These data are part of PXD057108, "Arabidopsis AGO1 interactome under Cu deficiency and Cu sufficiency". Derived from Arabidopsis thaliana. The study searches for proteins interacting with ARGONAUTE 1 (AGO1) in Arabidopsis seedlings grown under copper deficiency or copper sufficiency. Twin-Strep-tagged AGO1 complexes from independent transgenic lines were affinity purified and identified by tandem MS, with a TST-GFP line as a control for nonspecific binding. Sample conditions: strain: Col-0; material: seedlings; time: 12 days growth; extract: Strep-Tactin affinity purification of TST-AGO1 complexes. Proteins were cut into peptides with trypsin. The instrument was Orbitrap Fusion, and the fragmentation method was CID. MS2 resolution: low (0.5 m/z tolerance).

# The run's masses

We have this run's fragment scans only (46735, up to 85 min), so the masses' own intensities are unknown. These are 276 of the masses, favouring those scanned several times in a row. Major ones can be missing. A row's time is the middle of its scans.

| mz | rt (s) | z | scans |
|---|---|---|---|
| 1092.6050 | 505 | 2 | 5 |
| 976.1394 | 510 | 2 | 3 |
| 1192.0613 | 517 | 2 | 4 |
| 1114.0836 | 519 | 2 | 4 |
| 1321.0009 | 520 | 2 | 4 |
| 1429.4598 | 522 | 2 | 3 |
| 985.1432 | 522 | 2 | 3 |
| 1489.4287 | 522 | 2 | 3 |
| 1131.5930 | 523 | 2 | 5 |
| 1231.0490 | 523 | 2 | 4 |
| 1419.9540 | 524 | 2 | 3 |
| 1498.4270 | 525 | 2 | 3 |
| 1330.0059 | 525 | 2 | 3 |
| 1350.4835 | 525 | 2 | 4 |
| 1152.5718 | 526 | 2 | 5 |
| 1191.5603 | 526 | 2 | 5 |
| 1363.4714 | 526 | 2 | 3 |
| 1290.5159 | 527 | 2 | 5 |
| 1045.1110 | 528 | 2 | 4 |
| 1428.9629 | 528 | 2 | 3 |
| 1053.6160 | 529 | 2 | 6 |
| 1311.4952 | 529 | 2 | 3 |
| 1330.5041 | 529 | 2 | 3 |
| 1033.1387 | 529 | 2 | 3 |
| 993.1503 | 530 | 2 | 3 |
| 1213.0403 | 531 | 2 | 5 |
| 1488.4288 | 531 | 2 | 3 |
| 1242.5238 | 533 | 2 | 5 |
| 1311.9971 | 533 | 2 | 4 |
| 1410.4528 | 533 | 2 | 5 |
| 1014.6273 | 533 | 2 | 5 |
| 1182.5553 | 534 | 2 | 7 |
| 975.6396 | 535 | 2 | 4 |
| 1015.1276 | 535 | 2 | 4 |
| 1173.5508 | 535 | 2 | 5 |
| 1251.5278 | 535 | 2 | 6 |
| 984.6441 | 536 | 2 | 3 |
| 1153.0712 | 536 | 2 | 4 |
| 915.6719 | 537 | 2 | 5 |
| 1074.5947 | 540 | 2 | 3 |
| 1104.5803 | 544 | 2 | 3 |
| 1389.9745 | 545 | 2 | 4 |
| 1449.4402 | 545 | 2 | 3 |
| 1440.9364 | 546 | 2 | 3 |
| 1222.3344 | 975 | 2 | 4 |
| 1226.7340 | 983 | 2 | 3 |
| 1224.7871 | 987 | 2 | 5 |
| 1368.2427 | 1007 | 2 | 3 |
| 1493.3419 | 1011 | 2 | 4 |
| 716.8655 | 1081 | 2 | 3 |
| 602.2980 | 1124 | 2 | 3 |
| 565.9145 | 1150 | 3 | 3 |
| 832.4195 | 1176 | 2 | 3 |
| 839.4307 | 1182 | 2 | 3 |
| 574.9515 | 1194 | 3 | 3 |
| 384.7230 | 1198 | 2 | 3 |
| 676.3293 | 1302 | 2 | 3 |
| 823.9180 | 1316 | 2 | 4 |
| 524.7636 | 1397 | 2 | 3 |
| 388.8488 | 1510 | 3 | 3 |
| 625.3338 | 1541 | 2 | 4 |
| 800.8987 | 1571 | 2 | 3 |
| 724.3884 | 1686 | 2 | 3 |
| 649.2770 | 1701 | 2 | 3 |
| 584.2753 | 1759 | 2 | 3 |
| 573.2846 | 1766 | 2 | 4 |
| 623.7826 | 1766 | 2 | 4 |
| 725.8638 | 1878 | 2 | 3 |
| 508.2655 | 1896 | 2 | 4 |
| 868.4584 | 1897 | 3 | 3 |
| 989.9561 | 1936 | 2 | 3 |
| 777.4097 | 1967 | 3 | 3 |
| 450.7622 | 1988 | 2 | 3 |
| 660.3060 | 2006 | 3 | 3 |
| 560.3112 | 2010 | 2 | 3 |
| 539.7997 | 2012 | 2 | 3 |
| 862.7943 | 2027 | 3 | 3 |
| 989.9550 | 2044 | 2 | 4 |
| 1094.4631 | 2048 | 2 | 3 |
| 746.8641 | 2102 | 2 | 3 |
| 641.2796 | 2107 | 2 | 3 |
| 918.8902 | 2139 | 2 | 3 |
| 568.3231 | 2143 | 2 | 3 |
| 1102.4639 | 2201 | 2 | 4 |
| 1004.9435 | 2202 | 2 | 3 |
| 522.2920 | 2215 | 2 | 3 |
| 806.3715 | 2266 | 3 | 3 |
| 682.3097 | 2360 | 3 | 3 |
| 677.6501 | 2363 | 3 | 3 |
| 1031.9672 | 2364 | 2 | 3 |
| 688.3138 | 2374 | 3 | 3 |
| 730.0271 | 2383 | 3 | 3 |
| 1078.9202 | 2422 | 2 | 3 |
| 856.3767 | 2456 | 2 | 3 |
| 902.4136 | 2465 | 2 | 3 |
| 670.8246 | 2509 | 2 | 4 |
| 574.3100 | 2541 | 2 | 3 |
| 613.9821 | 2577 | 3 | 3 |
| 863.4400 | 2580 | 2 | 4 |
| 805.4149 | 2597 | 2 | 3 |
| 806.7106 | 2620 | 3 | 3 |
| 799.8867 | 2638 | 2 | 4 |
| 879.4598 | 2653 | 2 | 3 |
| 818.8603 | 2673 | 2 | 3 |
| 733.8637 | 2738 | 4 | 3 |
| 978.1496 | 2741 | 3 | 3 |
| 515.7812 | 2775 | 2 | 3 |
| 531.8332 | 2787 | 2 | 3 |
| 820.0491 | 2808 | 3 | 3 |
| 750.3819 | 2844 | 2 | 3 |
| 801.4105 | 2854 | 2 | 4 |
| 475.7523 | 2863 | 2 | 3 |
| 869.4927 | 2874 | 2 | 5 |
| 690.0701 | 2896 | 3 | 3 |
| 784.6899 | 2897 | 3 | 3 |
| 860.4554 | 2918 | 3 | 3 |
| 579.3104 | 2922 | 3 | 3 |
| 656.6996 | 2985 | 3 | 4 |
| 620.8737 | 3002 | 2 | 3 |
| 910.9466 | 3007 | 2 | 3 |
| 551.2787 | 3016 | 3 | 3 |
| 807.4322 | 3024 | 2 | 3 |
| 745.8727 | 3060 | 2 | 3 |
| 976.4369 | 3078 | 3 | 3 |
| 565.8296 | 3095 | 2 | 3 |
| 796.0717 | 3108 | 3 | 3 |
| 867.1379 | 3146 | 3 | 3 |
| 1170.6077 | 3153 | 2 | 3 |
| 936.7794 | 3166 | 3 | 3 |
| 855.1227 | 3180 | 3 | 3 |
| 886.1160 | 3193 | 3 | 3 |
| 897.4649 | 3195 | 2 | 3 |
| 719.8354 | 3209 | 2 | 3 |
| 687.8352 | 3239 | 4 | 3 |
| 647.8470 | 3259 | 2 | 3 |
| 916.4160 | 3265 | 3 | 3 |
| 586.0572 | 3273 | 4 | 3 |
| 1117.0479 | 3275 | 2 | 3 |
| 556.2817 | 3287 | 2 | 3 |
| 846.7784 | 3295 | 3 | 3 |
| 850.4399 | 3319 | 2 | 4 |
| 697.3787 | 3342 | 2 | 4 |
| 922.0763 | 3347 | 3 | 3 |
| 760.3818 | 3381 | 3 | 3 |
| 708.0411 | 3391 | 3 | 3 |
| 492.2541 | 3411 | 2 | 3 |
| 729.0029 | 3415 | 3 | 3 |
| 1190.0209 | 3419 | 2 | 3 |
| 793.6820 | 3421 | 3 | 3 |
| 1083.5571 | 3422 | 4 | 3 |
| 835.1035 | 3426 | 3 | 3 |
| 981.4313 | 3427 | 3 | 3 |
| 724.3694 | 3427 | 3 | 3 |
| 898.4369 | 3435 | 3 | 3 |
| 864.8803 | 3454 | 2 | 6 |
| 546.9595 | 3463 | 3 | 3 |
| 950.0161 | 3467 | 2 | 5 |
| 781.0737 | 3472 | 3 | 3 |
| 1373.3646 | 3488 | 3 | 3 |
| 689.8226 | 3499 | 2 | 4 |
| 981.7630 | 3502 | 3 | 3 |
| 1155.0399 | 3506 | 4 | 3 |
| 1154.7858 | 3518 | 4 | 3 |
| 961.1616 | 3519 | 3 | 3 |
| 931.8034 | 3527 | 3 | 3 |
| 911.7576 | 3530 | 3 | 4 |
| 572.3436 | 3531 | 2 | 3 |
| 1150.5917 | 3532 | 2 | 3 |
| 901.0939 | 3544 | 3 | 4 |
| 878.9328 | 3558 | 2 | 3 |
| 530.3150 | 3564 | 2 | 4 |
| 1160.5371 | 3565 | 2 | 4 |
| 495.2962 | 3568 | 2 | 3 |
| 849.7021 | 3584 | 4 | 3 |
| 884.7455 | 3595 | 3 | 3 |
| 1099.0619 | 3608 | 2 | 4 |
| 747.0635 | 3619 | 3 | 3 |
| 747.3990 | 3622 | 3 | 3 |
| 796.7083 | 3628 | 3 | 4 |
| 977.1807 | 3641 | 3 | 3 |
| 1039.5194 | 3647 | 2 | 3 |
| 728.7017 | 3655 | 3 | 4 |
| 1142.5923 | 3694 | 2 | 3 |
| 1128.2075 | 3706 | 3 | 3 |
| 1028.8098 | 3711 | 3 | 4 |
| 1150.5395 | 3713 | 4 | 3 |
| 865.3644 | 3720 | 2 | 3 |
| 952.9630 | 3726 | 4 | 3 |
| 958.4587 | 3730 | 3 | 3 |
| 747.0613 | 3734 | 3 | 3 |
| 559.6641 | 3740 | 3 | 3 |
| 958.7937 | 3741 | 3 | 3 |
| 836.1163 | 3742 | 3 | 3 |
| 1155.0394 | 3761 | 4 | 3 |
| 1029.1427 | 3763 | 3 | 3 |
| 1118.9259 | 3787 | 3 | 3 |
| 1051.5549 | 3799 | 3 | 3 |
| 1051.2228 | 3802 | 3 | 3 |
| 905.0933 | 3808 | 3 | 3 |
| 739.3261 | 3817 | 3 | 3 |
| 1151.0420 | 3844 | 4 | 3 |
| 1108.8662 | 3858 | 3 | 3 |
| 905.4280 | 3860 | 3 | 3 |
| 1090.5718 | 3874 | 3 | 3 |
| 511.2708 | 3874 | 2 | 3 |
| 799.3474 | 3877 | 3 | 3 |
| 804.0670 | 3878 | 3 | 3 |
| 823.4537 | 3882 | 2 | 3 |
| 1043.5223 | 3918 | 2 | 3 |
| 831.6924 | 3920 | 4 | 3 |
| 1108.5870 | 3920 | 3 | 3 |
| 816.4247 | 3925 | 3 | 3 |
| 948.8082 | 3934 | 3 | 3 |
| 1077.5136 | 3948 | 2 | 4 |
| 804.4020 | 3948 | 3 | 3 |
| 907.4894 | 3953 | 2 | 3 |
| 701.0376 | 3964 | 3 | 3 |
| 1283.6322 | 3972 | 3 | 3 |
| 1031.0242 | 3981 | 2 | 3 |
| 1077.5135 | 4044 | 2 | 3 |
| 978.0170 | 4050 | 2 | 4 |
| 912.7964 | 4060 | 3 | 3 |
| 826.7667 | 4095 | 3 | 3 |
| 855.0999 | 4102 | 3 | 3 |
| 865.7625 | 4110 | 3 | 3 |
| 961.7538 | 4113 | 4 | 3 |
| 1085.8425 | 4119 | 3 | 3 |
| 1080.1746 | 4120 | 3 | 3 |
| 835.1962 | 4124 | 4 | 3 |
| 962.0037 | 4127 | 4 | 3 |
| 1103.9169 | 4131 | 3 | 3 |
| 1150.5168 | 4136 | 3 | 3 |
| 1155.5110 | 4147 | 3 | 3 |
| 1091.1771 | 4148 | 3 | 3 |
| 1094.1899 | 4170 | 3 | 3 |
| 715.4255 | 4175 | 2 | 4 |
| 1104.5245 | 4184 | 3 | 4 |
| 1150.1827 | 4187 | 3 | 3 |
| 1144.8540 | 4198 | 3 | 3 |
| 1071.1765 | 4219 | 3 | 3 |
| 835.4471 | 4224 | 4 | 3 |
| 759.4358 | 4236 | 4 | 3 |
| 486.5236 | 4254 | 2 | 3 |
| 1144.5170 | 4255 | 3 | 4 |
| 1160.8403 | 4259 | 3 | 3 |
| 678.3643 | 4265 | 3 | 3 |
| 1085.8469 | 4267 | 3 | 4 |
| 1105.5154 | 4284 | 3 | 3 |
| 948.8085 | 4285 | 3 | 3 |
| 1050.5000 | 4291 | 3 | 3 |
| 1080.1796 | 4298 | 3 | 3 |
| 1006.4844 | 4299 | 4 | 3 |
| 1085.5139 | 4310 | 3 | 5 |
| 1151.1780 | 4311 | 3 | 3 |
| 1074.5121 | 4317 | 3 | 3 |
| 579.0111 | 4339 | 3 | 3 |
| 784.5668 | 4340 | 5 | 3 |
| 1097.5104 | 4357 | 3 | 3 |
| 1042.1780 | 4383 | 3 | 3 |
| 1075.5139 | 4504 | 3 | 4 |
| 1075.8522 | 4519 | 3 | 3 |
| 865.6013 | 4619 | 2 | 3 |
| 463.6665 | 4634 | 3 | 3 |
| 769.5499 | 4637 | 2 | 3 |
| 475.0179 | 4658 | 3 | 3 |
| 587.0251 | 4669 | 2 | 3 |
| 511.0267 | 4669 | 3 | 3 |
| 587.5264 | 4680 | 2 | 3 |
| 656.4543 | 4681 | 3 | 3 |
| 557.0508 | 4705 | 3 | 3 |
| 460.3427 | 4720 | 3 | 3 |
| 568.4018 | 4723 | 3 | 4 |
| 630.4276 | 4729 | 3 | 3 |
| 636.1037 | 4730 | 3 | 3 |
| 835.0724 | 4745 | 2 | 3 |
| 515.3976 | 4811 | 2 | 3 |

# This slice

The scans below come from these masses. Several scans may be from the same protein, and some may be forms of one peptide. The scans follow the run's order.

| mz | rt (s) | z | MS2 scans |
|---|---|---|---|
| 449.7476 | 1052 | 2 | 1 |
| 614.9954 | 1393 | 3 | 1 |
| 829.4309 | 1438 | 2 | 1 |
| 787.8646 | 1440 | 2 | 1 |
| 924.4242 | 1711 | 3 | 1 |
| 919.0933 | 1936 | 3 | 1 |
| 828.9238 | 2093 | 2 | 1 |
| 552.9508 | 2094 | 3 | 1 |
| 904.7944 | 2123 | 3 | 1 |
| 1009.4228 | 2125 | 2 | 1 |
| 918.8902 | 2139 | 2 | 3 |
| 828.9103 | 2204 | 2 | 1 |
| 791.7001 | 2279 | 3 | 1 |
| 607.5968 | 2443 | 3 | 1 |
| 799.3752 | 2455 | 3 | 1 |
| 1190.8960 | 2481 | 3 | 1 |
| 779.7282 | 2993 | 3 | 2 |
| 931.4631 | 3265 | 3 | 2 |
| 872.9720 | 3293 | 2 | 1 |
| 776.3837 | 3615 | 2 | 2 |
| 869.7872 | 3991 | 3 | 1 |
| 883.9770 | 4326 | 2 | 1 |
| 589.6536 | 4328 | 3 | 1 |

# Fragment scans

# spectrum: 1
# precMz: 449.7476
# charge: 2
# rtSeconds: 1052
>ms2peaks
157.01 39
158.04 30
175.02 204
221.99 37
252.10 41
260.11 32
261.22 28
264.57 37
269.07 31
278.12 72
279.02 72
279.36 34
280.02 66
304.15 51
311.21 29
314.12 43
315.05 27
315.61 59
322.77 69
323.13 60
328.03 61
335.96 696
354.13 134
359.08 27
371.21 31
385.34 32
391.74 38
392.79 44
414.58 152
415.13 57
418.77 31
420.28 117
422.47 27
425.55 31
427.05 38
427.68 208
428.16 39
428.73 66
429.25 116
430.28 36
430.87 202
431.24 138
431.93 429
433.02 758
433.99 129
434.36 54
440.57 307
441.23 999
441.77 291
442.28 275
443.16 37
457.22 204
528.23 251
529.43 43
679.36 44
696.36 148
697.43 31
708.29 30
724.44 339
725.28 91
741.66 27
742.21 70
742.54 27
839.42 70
Likeliest peptide: RGNEAPVR
Probability correct: 0.95
Could also be: none
From: Protein ESSENTIAL FOR POTEXVIRUS ACCUMULATION 1 (EXA1, Q9FMM3)
Ions assigned: y1 at 175.02; y3 at 371.21; y4 at 442.28; b4 at 457.22; b5 at 528.23; b7 at 724.44; b3-NH3 at 311.21; a4 at 429.25; a7 at 696.36; precursor-H2O++ at 440.57; y4 isotope at 443.16; b7 isotope at 725.28

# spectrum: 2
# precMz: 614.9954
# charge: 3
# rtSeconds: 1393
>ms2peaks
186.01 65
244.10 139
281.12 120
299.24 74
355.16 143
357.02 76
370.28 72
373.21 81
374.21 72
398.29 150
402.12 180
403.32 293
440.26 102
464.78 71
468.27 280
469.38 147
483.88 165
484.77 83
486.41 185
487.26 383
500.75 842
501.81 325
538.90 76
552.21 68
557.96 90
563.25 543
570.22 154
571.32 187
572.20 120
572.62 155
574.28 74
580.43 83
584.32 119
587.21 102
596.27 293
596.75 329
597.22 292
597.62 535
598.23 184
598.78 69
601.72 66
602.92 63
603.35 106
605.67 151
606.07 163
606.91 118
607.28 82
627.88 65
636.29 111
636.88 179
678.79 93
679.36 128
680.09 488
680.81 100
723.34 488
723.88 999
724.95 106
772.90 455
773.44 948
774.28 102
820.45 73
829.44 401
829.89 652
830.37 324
Likeliest peptide: GKIVSSGAPQTSKDGPTGR
Probability correct: 0.90
Could also be: none
From: Protein ESSENTIAL FOR POTEXVIRUS ACCUMULATION 1 (EXA1, Q9FMM3)
Ions assigned: y5 at 487.26; y13++ at 636.29; y14++ at 680.09; y15++ at 723.34; y16++ at 772.90; y17++ at 829.89; y18+++ at 596.27; b2 at 186.01; b3 at 299.24; b4 at 398.29; b14++ at 678.79; y6-H2O at 584.32; y17-H2O++ at 820.45; b3-H2O at 281.12; b5-NH3 at 468.27; a4 at 370.28

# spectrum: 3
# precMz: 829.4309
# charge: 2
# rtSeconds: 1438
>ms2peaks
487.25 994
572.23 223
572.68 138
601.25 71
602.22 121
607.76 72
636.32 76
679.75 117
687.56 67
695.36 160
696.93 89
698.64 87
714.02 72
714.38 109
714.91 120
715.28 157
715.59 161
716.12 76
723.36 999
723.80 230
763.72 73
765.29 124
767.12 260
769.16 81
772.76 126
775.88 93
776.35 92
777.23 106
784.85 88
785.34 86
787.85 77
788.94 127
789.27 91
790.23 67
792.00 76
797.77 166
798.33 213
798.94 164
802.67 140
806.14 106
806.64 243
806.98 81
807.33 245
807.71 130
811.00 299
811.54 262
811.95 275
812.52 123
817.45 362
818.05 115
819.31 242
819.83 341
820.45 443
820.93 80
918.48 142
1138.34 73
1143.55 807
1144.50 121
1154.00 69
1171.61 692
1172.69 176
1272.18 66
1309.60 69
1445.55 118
Against scan 2, the neutral mass is about 185.12 Da lighter. The peaks in common include that scan's y5, y13++ and y14++.
Likeliest peptide: IVSSGAPQTSKDGPTGR
Probability correct: 0.99
Could also be: none
From: Protein ESSENTIAL FOR POTEXVIRUS ACCUMULATION 1 (EXA1, Q9FMM3)
Ions assigned: y5 at 487.25; y6 at 602.22; y8 at 817.45; y9 at 918.48; y11 at 1143.55; y11++ at 572.23; y12++ at 607.76; y13++ at 636.32; y14++ at 679.75; b12 at 1171.61; b15++ at 714.02; y15++ or b8-NH3 at 723.36; precursor-H2O++ at 820.45; y11 isotope at 1144.50; b12 isotope at 1172.69

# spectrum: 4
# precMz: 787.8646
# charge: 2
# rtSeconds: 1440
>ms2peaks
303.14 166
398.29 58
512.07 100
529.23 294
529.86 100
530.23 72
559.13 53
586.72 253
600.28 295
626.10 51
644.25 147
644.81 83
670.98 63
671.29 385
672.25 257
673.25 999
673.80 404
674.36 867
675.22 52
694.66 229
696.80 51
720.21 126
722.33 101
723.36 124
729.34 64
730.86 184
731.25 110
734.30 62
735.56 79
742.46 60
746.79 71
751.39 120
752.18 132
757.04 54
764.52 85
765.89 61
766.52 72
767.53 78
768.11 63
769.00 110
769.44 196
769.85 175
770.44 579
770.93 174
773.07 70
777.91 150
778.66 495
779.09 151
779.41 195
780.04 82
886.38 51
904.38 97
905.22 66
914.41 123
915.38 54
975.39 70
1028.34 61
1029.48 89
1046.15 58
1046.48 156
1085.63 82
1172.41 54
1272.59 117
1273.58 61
Likeliest peptide: WTDSGNKDAAPEQR
Probability correct: 0.99
Could also be: none
From: Protein ESSENTIAL FOR POTEXVIRUS ACCUMULATION 1 (EXA1, Q9FMM3)
Ions assigned: y2 at 303.14; y4 at 529.23; y5 at 600.28; y6 at 671.29; y8 at 914.41; y10 at 1085.63; y11 at 1172.41; y11++ at 586.72; b8 at 904.38; b9 at 975.39; b10 at 1046.48; b12 at 1272.59; b8-H2O at 886.38; b10-NH3 at 1029.48; b6-NH3 or y12++ at 644.25; precursor-H2O++ at 778.66; b8 isotope at 905.22; y8 isotope at 915.38; b12 isotope at 1273.58

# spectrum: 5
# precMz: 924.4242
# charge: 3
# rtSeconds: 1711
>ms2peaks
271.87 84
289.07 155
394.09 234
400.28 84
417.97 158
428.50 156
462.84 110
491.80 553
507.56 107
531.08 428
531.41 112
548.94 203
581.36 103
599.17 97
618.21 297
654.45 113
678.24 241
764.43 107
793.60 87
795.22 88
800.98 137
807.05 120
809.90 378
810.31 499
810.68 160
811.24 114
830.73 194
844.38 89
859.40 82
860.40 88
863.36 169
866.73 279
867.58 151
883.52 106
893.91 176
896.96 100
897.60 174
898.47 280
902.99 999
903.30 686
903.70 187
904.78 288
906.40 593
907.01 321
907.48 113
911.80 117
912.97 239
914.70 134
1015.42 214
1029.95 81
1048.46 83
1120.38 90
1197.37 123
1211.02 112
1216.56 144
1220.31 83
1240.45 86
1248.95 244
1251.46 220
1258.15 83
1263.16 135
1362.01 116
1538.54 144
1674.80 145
Likeliest peptide: IRPAGSREDM[Oxidation]TFGAEESKDESGETR
Probability correct: 0.90
Could also be: none
From: Protein ESSENTIAL FOR POTEXVIRUS ACCUMULATION 1 (EXA1, Q9FMM3)
Ions assigned: y6 at 678.24; y23++ at 1251.46; b9++ at 491.80; b23++ at 1248.95; b24+++ at 866.73; y10-NH3 at 1120.38

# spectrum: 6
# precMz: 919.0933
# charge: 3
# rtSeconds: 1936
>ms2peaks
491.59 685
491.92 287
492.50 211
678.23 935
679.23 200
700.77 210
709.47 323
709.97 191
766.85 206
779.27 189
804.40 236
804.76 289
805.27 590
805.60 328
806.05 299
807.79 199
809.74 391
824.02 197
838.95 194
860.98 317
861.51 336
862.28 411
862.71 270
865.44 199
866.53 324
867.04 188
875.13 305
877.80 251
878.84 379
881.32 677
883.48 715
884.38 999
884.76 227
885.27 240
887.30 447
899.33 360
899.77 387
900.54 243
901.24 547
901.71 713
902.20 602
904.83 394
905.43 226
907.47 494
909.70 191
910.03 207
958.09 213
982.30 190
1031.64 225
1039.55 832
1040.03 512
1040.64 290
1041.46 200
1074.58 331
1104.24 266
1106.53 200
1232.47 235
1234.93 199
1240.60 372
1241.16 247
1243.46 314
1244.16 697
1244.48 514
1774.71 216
Against scan 5, this peptide measures about 15.99 Da lighter. Recurring here: scan 5's b9++ and y6. Moved by the same mass, divided by the ion's charge: that scan's b23++ to 1240.60, y23++ to 1243.46.
Likeliest peptide: IRPAGSREDMTFGAEESKDESGETR
Probability correct: 0.90
Could also be: none
From: Protein ESSENTIAL FOR POTEXVIRUS ACCUMULATION 1 (EXA1, Q9FMM3)
Ions assigned: y6 at 678.23; y16++ at 887.30; y23++ at 1243.46; b9++ at 491.92; b13++ at 709.97; b15++ at 809.74; b19++ at 1039.55; b20++ at 1104.24; b23++ at 1240.60; b13-H2O++ at 700.77; b16-H2O++ at 865.44; b18++ or b9 at 982.30; y6 isotope at 679.23

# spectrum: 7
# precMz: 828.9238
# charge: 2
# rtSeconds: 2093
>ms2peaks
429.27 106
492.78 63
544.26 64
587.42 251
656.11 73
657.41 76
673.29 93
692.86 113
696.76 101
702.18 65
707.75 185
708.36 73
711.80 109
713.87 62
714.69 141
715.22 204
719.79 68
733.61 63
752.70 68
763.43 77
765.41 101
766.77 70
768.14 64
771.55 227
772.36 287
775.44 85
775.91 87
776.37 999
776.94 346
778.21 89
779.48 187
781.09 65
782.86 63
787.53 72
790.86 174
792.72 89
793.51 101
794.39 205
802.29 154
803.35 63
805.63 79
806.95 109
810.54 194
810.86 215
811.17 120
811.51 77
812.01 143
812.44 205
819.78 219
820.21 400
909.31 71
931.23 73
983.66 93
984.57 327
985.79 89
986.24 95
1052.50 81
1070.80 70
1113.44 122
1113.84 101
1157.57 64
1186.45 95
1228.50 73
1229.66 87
Likeliest peptide: NKWDEPGKDGEIIR
Probability correct: 0.99
Could also be: none
From: Protein ESSENTIAL FOR POTEXVIRUS ACCUMULATION 1 (EXA1, Q9FMM3)
Ions assigned: y5 at 587.42; y9 at 984.57; y9++ at 492.78; y10 at 1113.44; b3 at 429.27; b4 at 544.26; b5 at 673.29; y7-H2O at 812.44; b5-NH3 at 656.11; b9-H2O at 1052.50; precursor-H2O++ at 820.21

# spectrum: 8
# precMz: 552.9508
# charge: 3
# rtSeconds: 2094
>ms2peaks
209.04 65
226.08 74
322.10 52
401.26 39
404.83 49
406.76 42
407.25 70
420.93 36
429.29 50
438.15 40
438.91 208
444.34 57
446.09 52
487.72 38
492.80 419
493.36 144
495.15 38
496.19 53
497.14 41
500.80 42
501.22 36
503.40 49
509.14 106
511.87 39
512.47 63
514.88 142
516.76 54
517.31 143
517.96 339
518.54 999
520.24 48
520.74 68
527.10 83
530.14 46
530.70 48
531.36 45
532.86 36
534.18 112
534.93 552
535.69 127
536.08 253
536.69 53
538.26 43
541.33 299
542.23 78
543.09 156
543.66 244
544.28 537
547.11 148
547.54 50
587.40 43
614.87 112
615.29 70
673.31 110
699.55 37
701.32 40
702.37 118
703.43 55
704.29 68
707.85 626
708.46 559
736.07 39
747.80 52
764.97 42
The same neutral mass as scan 7, in a different charge state and at about the same time. Shared peaks include that scan's b3, b4, b5, y5 and y9++.
Likeliest peptide: NKWDEPGKDGEIIR
Probability correct: 0.99
Could also be: none
From: Protein ESSENTIAL FOR POTEXVIRUS ACCUMULATION 1 (EXA1, Q9FMM3)
Ions assigned: y5 at 587.40; y6 at 702.37; y9++ at 492.80; y11++ at 614.87; y12++ at 707.85; b3 at 429.29; b4 at 544.28; b5 at 673.31; precursor-H2O+++ at 547.11; y6 isotope at 703.43

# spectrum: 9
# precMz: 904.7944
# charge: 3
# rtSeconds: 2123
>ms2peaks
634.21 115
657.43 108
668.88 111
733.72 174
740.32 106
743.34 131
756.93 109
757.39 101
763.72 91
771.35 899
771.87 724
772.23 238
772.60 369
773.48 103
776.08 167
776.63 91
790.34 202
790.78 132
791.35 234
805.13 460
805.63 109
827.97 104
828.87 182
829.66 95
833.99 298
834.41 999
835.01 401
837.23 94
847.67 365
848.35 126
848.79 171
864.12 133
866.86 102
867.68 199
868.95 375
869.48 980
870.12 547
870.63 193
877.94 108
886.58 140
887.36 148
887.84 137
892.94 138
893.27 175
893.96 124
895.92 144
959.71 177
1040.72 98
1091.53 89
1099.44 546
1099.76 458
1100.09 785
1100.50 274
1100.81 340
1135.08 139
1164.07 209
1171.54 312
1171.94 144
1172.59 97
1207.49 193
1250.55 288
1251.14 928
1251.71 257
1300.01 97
Relative to scan 3, the neutral mass is about 1054.51 Da heavier. Recurring here: that scan's b12. Shifted by that mass, divided by the ion's charge: that scan's y11++ to 1099.44 (y20++ here), y12++ to 1135.08 (y21++ here).
Likeliest peptide: IVSSGAPQTSKDGPTGRNPVEFSQPR
Probability correct: 0.98
Could also be: none
From: Protein ESSENTIAL FOR POTEXVIRUS ACCUMULATION 1 (EXA1, Q9FMM3)
Ions assigned: y5 at 634.21; y14++ at 771.35; y15++ at 828.87; y16++ at 893.27; y20++ at 1099.44; y21++ at 1135.08; y23+++ at 805.13; y24++ at 1250.55; y24+++ at 834.41; b8 at 740.32; b12 at 1171.54

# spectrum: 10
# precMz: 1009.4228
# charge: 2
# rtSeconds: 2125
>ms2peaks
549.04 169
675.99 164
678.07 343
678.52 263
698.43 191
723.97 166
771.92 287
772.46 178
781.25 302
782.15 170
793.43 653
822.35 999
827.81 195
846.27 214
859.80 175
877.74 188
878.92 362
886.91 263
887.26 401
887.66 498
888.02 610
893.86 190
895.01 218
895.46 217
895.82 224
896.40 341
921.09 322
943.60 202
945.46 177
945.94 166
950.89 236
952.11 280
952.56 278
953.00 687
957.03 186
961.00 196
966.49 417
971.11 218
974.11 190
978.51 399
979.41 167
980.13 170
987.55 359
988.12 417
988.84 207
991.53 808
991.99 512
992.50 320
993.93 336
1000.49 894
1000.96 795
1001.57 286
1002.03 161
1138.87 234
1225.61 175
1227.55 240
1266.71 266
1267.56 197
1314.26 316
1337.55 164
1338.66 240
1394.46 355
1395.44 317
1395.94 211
Likeliest peptide: EDMTFGAEESKDESGETR
Probability correct: 0.99
Could also be: none
From: Protein ESSENTIAL FOR POTEXVIRUS ACCUMULATION 1 (EXA1, Q9FMM3)
Ions assigned: y5 at 549.04; y6 at 678.07; y7 at 793.43; y8 at 921.09; y12 at 1337.55; y13 at 1394.46; y16++ at 887.26; precursor-H2O++ at 1000.49; y13 isotope at 1395.44

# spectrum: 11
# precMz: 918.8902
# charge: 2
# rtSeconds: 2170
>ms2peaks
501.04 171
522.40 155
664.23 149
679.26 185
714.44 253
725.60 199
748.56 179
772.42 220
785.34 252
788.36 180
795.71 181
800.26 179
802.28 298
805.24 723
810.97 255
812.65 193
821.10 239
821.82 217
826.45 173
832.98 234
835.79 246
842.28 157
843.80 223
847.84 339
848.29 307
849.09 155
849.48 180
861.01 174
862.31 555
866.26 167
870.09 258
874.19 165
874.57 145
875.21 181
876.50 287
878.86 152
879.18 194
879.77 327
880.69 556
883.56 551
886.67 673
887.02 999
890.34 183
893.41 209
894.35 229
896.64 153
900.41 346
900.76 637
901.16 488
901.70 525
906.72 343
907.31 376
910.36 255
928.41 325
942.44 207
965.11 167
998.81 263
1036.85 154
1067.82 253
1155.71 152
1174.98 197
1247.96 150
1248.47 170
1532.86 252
Likeliest peptide: VHSGM[Oxidation]GETDMLQNDMR
Probability correct: 0.60
Could also be: none
From: Protein ESSENTIAL FOR POTEXVIRUS ACCUMULATION 1 (EXA1, Q9FMM3), if the peptide is right
Ions assigned: y7 at 907.31; b7 at 714.44; y7-NH3 at 890.34

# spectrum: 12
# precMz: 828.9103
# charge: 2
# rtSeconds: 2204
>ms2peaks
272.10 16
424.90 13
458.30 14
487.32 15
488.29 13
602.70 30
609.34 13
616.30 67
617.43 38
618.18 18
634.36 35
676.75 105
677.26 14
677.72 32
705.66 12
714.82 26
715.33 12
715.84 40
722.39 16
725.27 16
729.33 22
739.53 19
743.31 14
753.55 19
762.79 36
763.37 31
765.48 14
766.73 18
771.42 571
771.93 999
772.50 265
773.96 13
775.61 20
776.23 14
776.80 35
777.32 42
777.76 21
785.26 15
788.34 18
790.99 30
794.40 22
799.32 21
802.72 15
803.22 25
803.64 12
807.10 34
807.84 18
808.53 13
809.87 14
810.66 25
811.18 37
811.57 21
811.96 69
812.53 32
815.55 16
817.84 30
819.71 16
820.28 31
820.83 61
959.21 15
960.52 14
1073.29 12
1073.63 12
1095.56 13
Likeliest peptide: DGPTGRNPVEFSQPR
Probability correct: 0.99
Could also be: none
From: Protein ESSENTIAL FOR POTEXVIRUS ACCUMULATION 1 (EXA1, Q9FMM3)
Ions assigned: y5 at 634.36; y6 at 763.37; y14++ at 771.42; y5-H2O at 616.30; b8-H2O at 777.32

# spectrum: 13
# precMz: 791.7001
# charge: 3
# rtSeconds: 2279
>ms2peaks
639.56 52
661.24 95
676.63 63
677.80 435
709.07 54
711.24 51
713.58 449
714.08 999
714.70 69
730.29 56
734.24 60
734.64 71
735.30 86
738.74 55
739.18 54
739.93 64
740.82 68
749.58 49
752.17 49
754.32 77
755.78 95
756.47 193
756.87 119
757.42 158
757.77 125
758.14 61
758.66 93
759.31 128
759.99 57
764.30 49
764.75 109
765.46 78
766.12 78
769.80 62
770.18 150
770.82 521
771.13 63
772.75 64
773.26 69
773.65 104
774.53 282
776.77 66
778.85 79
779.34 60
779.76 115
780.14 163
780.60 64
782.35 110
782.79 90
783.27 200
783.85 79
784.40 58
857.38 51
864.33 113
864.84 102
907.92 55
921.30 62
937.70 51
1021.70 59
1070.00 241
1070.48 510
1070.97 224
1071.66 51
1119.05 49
Likeliest peptide: M[Oxidation]SPGGSIFTSAPNQSHPPGSASDK
Probability correct: 0.90
Could also be: none
From: Protein ESSENTIAL FOR POTEXVIRUS ACCUMULATION 1 (EXA1, Q9FMM3)
Ions assigned: y7 at 661.24; y17++ at 864.33; y22++ at 1070.48; y22+++ at 714.08

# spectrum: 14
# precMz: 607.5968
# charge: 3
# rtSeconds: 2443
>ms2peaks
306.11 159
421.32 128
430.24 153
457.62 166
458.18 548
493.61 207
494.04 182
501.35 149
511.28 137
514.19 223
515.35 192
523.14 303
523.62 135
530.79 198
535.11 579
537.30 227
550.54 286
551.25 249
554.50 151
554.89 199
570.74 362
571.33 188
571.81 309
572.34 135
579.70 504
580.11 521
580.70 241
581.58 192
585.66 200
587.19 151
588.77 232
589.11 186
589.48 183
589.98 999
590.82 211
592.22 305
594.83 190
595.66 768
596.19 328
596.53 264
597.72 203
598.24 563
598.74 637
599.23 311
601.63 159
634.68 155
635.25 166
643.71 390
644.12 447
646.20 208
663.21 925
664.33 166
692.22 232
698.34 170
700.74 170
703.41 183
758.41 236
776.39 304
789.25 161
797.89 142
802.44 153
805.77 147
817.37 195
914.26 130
Likeliest peptide: VHSGMGETDMLQNDMR
Probability correct: 0.99
Could also be: none
From: Protein ESSENTIAL FOR POTEXVIRUS ACCUMULATION 1 (EXA1, Q9FMM3)
Ions assigned: y2 at 306.11; y3 at 421.32; y4 at 535.11; y5 at 663.21; y6 at 776.39; b7 at 698.34; b9 at 914.26; b9++ at 458.18; b10++ at 523.14; b11++ at 580.11; b12++ at 644.12; b13++ at 700.74; b6-H2O at 551.25; y5-NH3 or y11-H2O++ at 646.20; precursor-H2O+++ at 601.63; y5 isotope at 664.33

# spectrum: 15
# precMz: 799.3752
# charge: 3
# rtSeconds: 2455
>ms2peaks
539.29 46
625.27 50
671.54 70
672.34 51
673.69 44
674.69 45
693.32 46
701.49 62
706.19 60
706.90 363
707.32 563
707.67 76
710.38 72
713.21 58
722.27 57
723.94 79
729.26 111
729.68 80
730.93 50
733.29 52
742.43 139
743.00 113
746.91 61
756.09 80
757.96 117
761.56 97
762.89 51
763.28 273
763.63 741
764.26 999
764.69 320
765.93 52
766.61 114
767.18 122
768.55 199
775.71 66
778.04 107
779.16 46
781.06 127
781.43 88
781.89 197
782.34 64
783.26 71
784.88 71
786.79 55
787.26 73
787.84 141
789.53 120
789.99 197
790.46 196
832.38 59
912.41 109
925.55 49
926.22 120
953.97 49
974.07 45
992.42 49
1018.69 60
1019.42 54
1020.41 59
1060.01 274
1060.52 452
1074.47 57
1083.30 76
Likeliest peptide: NYPDDKFRPEASHEGYAPFR
Probability correct: 0.90
Could also be: none
From: Protein ESSENTIAL FOR POTEXVIRUS ACCUMULATION 1 (EXA1, Q9FMM3)
Ions assigned: y6 at 710.38; y18++ at 1060.01; y18+++ at 707.32; y19+++ at 761.56; b6 at 733.29

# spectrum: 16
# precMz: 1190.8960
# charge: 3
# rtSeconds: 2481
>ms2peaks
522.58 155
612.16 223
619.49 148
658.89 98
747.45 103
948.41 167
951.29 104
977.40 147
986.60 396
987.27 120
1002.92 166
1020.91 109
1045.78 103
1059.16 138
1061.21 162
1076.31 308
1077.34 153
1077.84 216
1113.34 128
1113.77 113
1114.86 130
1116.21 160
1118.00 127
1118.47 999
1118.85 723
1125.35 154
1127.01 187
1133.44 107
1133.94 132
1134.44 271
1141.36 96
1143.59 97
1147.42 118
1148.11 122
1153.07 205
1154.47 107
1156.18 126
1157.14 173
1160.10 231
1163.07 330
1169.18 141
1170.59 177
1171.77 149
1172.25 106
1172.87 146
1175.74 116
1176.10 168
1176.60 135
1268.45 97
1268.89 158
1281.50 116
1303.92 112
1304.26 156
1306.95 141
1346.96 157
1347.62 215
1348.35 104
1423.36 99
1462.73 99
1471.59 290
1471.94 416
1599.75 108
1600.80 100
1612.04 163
Likeliest peptide: MSPGGSIFTSAPNQSHPPGSASDKGESGPGEPPHLR
Probability correct: 0.90
Could also be: none
From: Protein ESSENTIAL FOR POTEXVIRUS ACCUMULATION 1 (EXA1, Q9FMM3)
Ions assigned: y5 at 619.49; y11 at 1175.74; y20++ at 986.60; y25++ at 1268.45; y26++ at 1303.92; y29++ at 1471.59; y34+++ at 1118.47; y35+++ at 1147.42; b12 at 1133.44; b15 at 1462.73; b27++ at 1306.95; y27++ or a14 at 1347.62; b16 or y32++ at 1599.75

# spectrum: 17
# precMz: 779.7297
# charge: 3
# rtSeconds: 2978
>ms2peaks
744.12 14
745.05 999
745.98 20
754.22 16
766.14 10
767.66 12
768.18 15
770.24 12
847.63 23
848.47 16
Likeliest peptide: unidentified

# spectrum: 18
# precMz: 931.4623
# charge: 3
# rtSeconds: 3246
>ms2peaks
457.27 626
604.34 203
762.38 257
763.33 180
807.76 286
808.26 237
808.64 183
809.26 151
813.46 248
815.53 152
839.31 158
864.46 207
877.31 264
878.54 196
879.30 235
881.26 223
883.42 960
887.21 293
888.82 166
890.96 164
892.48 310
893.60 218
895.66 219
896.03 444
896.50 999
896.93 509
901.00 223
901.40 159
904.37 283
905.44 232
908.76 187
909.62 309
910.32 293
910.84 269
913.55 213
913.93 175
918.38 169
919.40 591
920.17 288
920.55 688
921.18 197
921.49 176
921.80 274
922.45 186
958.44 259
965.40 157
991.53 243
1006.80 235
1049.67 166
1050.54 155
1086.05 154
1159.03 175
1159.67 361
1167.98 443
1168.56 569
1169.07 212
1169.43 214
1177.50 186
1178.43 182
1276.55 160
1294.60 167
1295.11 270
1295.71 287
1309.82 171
Likeliest peptide: SGPPPGFTGAKQNEFVDAAGTSAFPGVGK isolated at M+1
Probability correct: 0.85
Could also be: none
From: Protein ESSENTIAL FOR POTEXVIRUS ACCUMULATION 1 (EXA1, Q9FMM3)
Ions assigned: y5 at 457.27; y6 at 604.34; y8 at 762.38; y10 at 920.55; y11 at 991.53; y13 at 1177.50; y14 at 1276.55; y27+++ at 883.42; b16++ at 807.76; b18++ at 901.00; b24++ at 1167.98; b27++ at 1294.60

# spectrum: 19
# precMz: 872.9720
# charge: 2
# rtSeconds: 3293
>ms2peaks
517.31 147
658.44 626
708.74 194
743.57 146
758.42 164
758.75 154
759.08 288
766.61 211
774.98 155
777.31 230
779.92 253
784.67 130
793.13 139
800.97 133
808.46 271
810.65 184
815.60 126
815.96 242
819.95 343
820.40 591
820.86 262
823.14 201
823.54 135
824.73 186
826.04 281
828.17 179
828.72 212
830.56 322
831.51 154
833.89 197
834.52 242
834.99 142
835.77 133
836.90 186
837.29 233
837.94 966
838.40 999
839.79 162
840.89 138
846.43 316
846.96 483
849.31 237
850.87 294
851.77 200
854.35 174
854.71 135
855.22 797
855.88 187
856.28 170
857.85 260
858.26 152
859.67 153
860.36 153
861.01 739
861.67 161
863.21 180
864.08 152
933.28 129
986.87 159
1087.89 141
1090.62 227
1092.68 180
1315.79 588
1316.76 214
Likeliest peptide: SGALTPQQNALFTQIR
Probability correct: 0.90
Could also be: none
From: Protein PHYTOCHROME-DEPENDENT LATE-FLOWERING (PHL, F4IDB2)
Ions assigned: y4 at 517.31; y6 at 777.31; y9 at 1090.62; y11 at 1315.79; y11++ at 658.44; y14++ at 800.97; y11 isotope at 1316.76

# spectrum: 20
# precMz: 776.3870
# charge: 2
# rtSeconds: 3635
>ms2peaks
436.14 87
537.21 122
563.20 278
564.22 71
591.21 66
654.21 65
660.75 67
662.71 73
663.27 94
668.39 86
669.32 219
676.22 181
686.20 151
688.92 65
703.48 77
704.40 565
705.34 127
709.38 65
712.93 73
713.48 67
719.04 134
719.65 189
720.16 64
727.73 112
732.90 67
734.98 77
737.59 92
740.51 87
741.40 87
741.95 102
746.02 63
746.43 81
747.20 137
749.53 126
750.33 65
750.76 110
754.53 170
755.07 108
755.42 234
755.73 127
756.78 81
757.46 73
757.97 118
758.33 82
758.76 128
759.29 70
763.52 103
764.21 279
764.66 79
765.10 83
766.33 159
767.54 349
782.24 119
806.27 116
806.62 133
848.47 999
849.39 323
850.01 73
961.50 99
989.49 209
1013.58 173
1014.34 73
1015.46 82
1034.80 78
Likeliest peptide: DVSSSDIPTLTNFR
Probability correct: 0.90
Could also be: none
From: Kinesin-like protein KIN-13A (KIN13A, Q940B8)
Ions assigned: y3 at 436.14; y4 at 537.21; y7 at 848.47; y8 at 961.50; y12++ at 669.32; y13++ at 719.04; b6 at 591.21; b7 at 704.40; b10 at 1015.46; a6 at 563.20; precursor-H2O++ at 767.54; b7 isotope at 705.34; y7 isotope at 849.39

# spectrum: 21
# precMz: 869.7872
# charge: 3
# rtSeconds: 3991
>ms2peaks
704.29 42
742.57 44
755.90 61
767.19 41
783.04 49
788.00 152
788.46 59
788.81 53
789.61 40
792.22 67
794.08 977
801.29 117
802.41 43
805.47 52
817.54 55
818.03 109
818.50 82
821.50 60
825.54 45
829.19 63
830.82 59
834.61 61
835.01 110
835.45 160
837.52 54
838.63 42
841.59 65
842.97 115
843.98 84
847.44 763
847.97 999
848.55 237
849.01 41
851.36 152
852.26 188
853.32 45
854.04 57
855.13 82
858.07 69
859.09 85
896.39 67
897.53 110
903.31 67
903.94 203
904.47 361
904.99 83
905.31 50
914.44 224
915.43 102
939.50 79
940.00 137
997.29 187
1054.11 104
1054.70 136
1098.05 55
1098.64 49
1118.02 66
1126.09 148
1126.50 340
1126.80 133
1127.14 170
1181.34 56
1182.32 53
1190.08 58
Likeliest peptide: DIQGSDNAIPLSPQWLLSKPGENK
Probability correct: 0.90
Could also be: none
From: Protein ESSENTIAL FOR POTEXVIRUS ACCUMULATION 1 (EXA1, Q9FMM3)
Ions assigned: y15++ at 847.44; y16++ at 904.47; y17++ at 940.00; y19++ at 1054.11; y21++ at 1126.50; y22+++ at 794.08; b8 at 801.29; b9 at 914.44; b8 isotope at 802.41; b9 isotope at 915.43

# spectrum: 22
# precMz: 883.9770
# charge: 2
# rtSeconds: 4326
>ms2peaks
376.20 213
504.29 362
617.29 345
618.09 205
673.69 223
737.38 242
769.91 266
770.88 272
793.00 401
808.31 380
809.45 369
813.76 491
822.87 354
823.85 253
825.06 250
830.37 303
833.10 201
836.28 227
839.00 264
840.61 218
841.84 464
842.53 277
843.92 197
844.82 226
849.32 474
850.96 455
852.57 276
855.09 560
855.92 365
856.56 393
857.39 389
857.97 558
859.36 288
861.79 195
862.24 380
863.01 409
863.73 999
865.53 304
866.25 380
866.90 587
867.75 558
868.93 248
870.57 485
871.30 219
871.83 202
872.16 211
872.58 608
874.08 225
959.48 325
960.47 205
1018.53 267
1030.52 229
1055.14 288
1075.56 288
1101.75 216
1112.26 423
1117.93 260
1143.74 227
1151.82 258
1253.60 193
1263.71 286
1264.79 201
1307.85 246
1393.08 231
Likeliest peptide: LAYLYLANDILQNSR
Probability correct: 0.90
Could also be: none
From: At3g26990 (At3g26990, Q66GK1)
Ions assigned: y3 at 376.20; y4 at 504.29; y5 at 617.29; y8 at 959.48; y9 at 1030.52; y10 at 1143.74; b6 at 737.38; b7 at 808.31; b11 at 1263.71; y8 isotope at 960.47; b11 isotope at 1264.79

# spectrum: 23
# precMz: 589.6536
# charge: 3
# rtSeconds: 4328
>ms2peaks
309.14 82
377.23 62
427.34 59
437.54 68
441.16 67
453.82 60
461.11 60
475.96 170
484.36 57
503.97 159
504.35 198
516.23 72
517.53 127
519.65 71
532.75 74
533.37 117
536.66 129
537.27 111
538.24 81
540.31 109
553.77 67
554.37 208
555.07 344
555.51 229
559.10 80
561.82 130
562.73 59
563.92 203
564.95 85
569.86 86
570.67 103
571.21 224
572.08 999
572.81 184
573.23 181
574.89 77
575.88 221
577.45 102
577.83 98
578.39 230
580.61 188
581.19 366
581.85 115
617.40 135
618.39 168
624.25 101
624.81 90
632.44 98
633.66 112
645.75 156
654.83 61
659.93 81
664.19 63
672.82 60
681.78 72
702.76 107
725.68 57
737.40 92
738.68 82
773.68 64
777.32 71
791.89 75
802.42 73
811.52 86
The same neutral mass as scan 22, in a different charge state and at about the same time. The peaks in common include scan 22's b6, y4 and y5.
Likeliest peptide: LAYLYLANDILQNSR
Probability correct: 0.90
Could also be: none
From: At3g26990 (At3g26990, Q66GK1)
Ions assigned: y4 at 504.35; y5 at 617.40; y10++ at 572.08; y13++ at 791.89; b5 at 624.25; b6 at 737.40; b10++ at 575.88; b11++ at 632.44

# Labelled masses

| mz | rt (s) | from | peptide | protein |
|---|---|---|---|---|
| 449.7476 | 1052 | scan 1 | RGNEAPVR | EXA1 |
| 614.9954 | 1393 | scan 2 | GKIVSSGAPQTSKDGPTGR | EXA1 |
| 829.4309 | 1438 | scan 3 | IVSSGAPQTSKDGPTGR | EXA1 |
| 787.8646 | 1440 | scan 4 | WTDSGNKDAAPEQR | EXA1 |
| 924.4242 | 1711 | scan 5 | IRPAGSREDM[Oxidation]TFGAEESKDESGETR | EXA1 |
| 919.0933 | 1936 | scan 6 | IRPAGSREDMTFGAEESKDESGETR | EXA1 |
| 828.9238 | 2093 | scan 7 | NKWDEPGKDGEIIR | EXA1 |
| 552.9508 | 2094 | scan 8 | NKWDEPGKDGEIIR | EXA1 |
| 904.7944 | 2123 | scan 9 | IVSSGAPQTSKDGPTGRNPVEFSQPR | EXA1 |
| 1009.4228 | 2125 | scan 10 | EDMTFGAEESKDESGETR | EXA1 |
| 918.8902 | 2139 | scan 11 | VHSGM[Oxidation]GETDMLQNDMR (uncertain) | EXA1, if the peptide is right |
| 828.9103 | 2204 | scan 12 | DGPTGRNPVEFSQPR | EXA1 |
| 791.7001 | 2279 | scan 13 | M[Oxidation]SPGGSIFTSAPNQSHPPGSASDK | EXA1 |
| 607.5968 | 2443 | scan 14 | VHSGMGETDMLQNDMR | EXA1 |
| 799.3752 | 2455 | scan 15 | NYPDDKFRPEASHEGYAPFR | EXA1 |
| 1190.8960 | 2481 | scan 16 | MSPGGSIFTSAPNQSHPPGSASDKGESGPGEPPHLR | EXA1 |
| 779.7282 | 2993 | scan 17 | no label | - |
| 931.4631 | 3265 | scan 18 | SGPPPGFTGAKQNEFVDAAGTSAFPGVGK isolated at M+1 | EXA1 |
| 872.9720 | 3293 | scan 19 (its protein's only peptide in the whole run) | SGALTPQQNALFTQIR | PHL (rests on one peptide) |
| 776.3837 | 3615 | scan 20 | DVSSSDIPTLTNFR | KIN13A |
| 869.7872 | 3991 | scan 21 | DIQGSDNAIPLSPQWLLSKPGENK | EXA1 |
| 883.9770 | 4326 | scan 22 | LAYLYLANDILQNSR | At3g26990 (Q66GK1) |
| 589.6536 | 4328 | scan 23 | LAYLYLANDILQNSR | At3g26990 (Q66GK1) |

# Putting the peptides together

- Scans 1, 2, 3, 4, 5, 6, 7, 8, 9, 10, 12, 13, 14, 15, 16, 18 and 21: 15 peptides of Protein ESSENTIAL FOR POTEXVIRUS ACCUMULATION 1 (EXA1, Q9FMM3). These scans cover residues 28-51, 153-166, 187-200, 262-297, 356-383, 385-437 and 607-651 of its 1714 residues. Scan 11 may belong here too.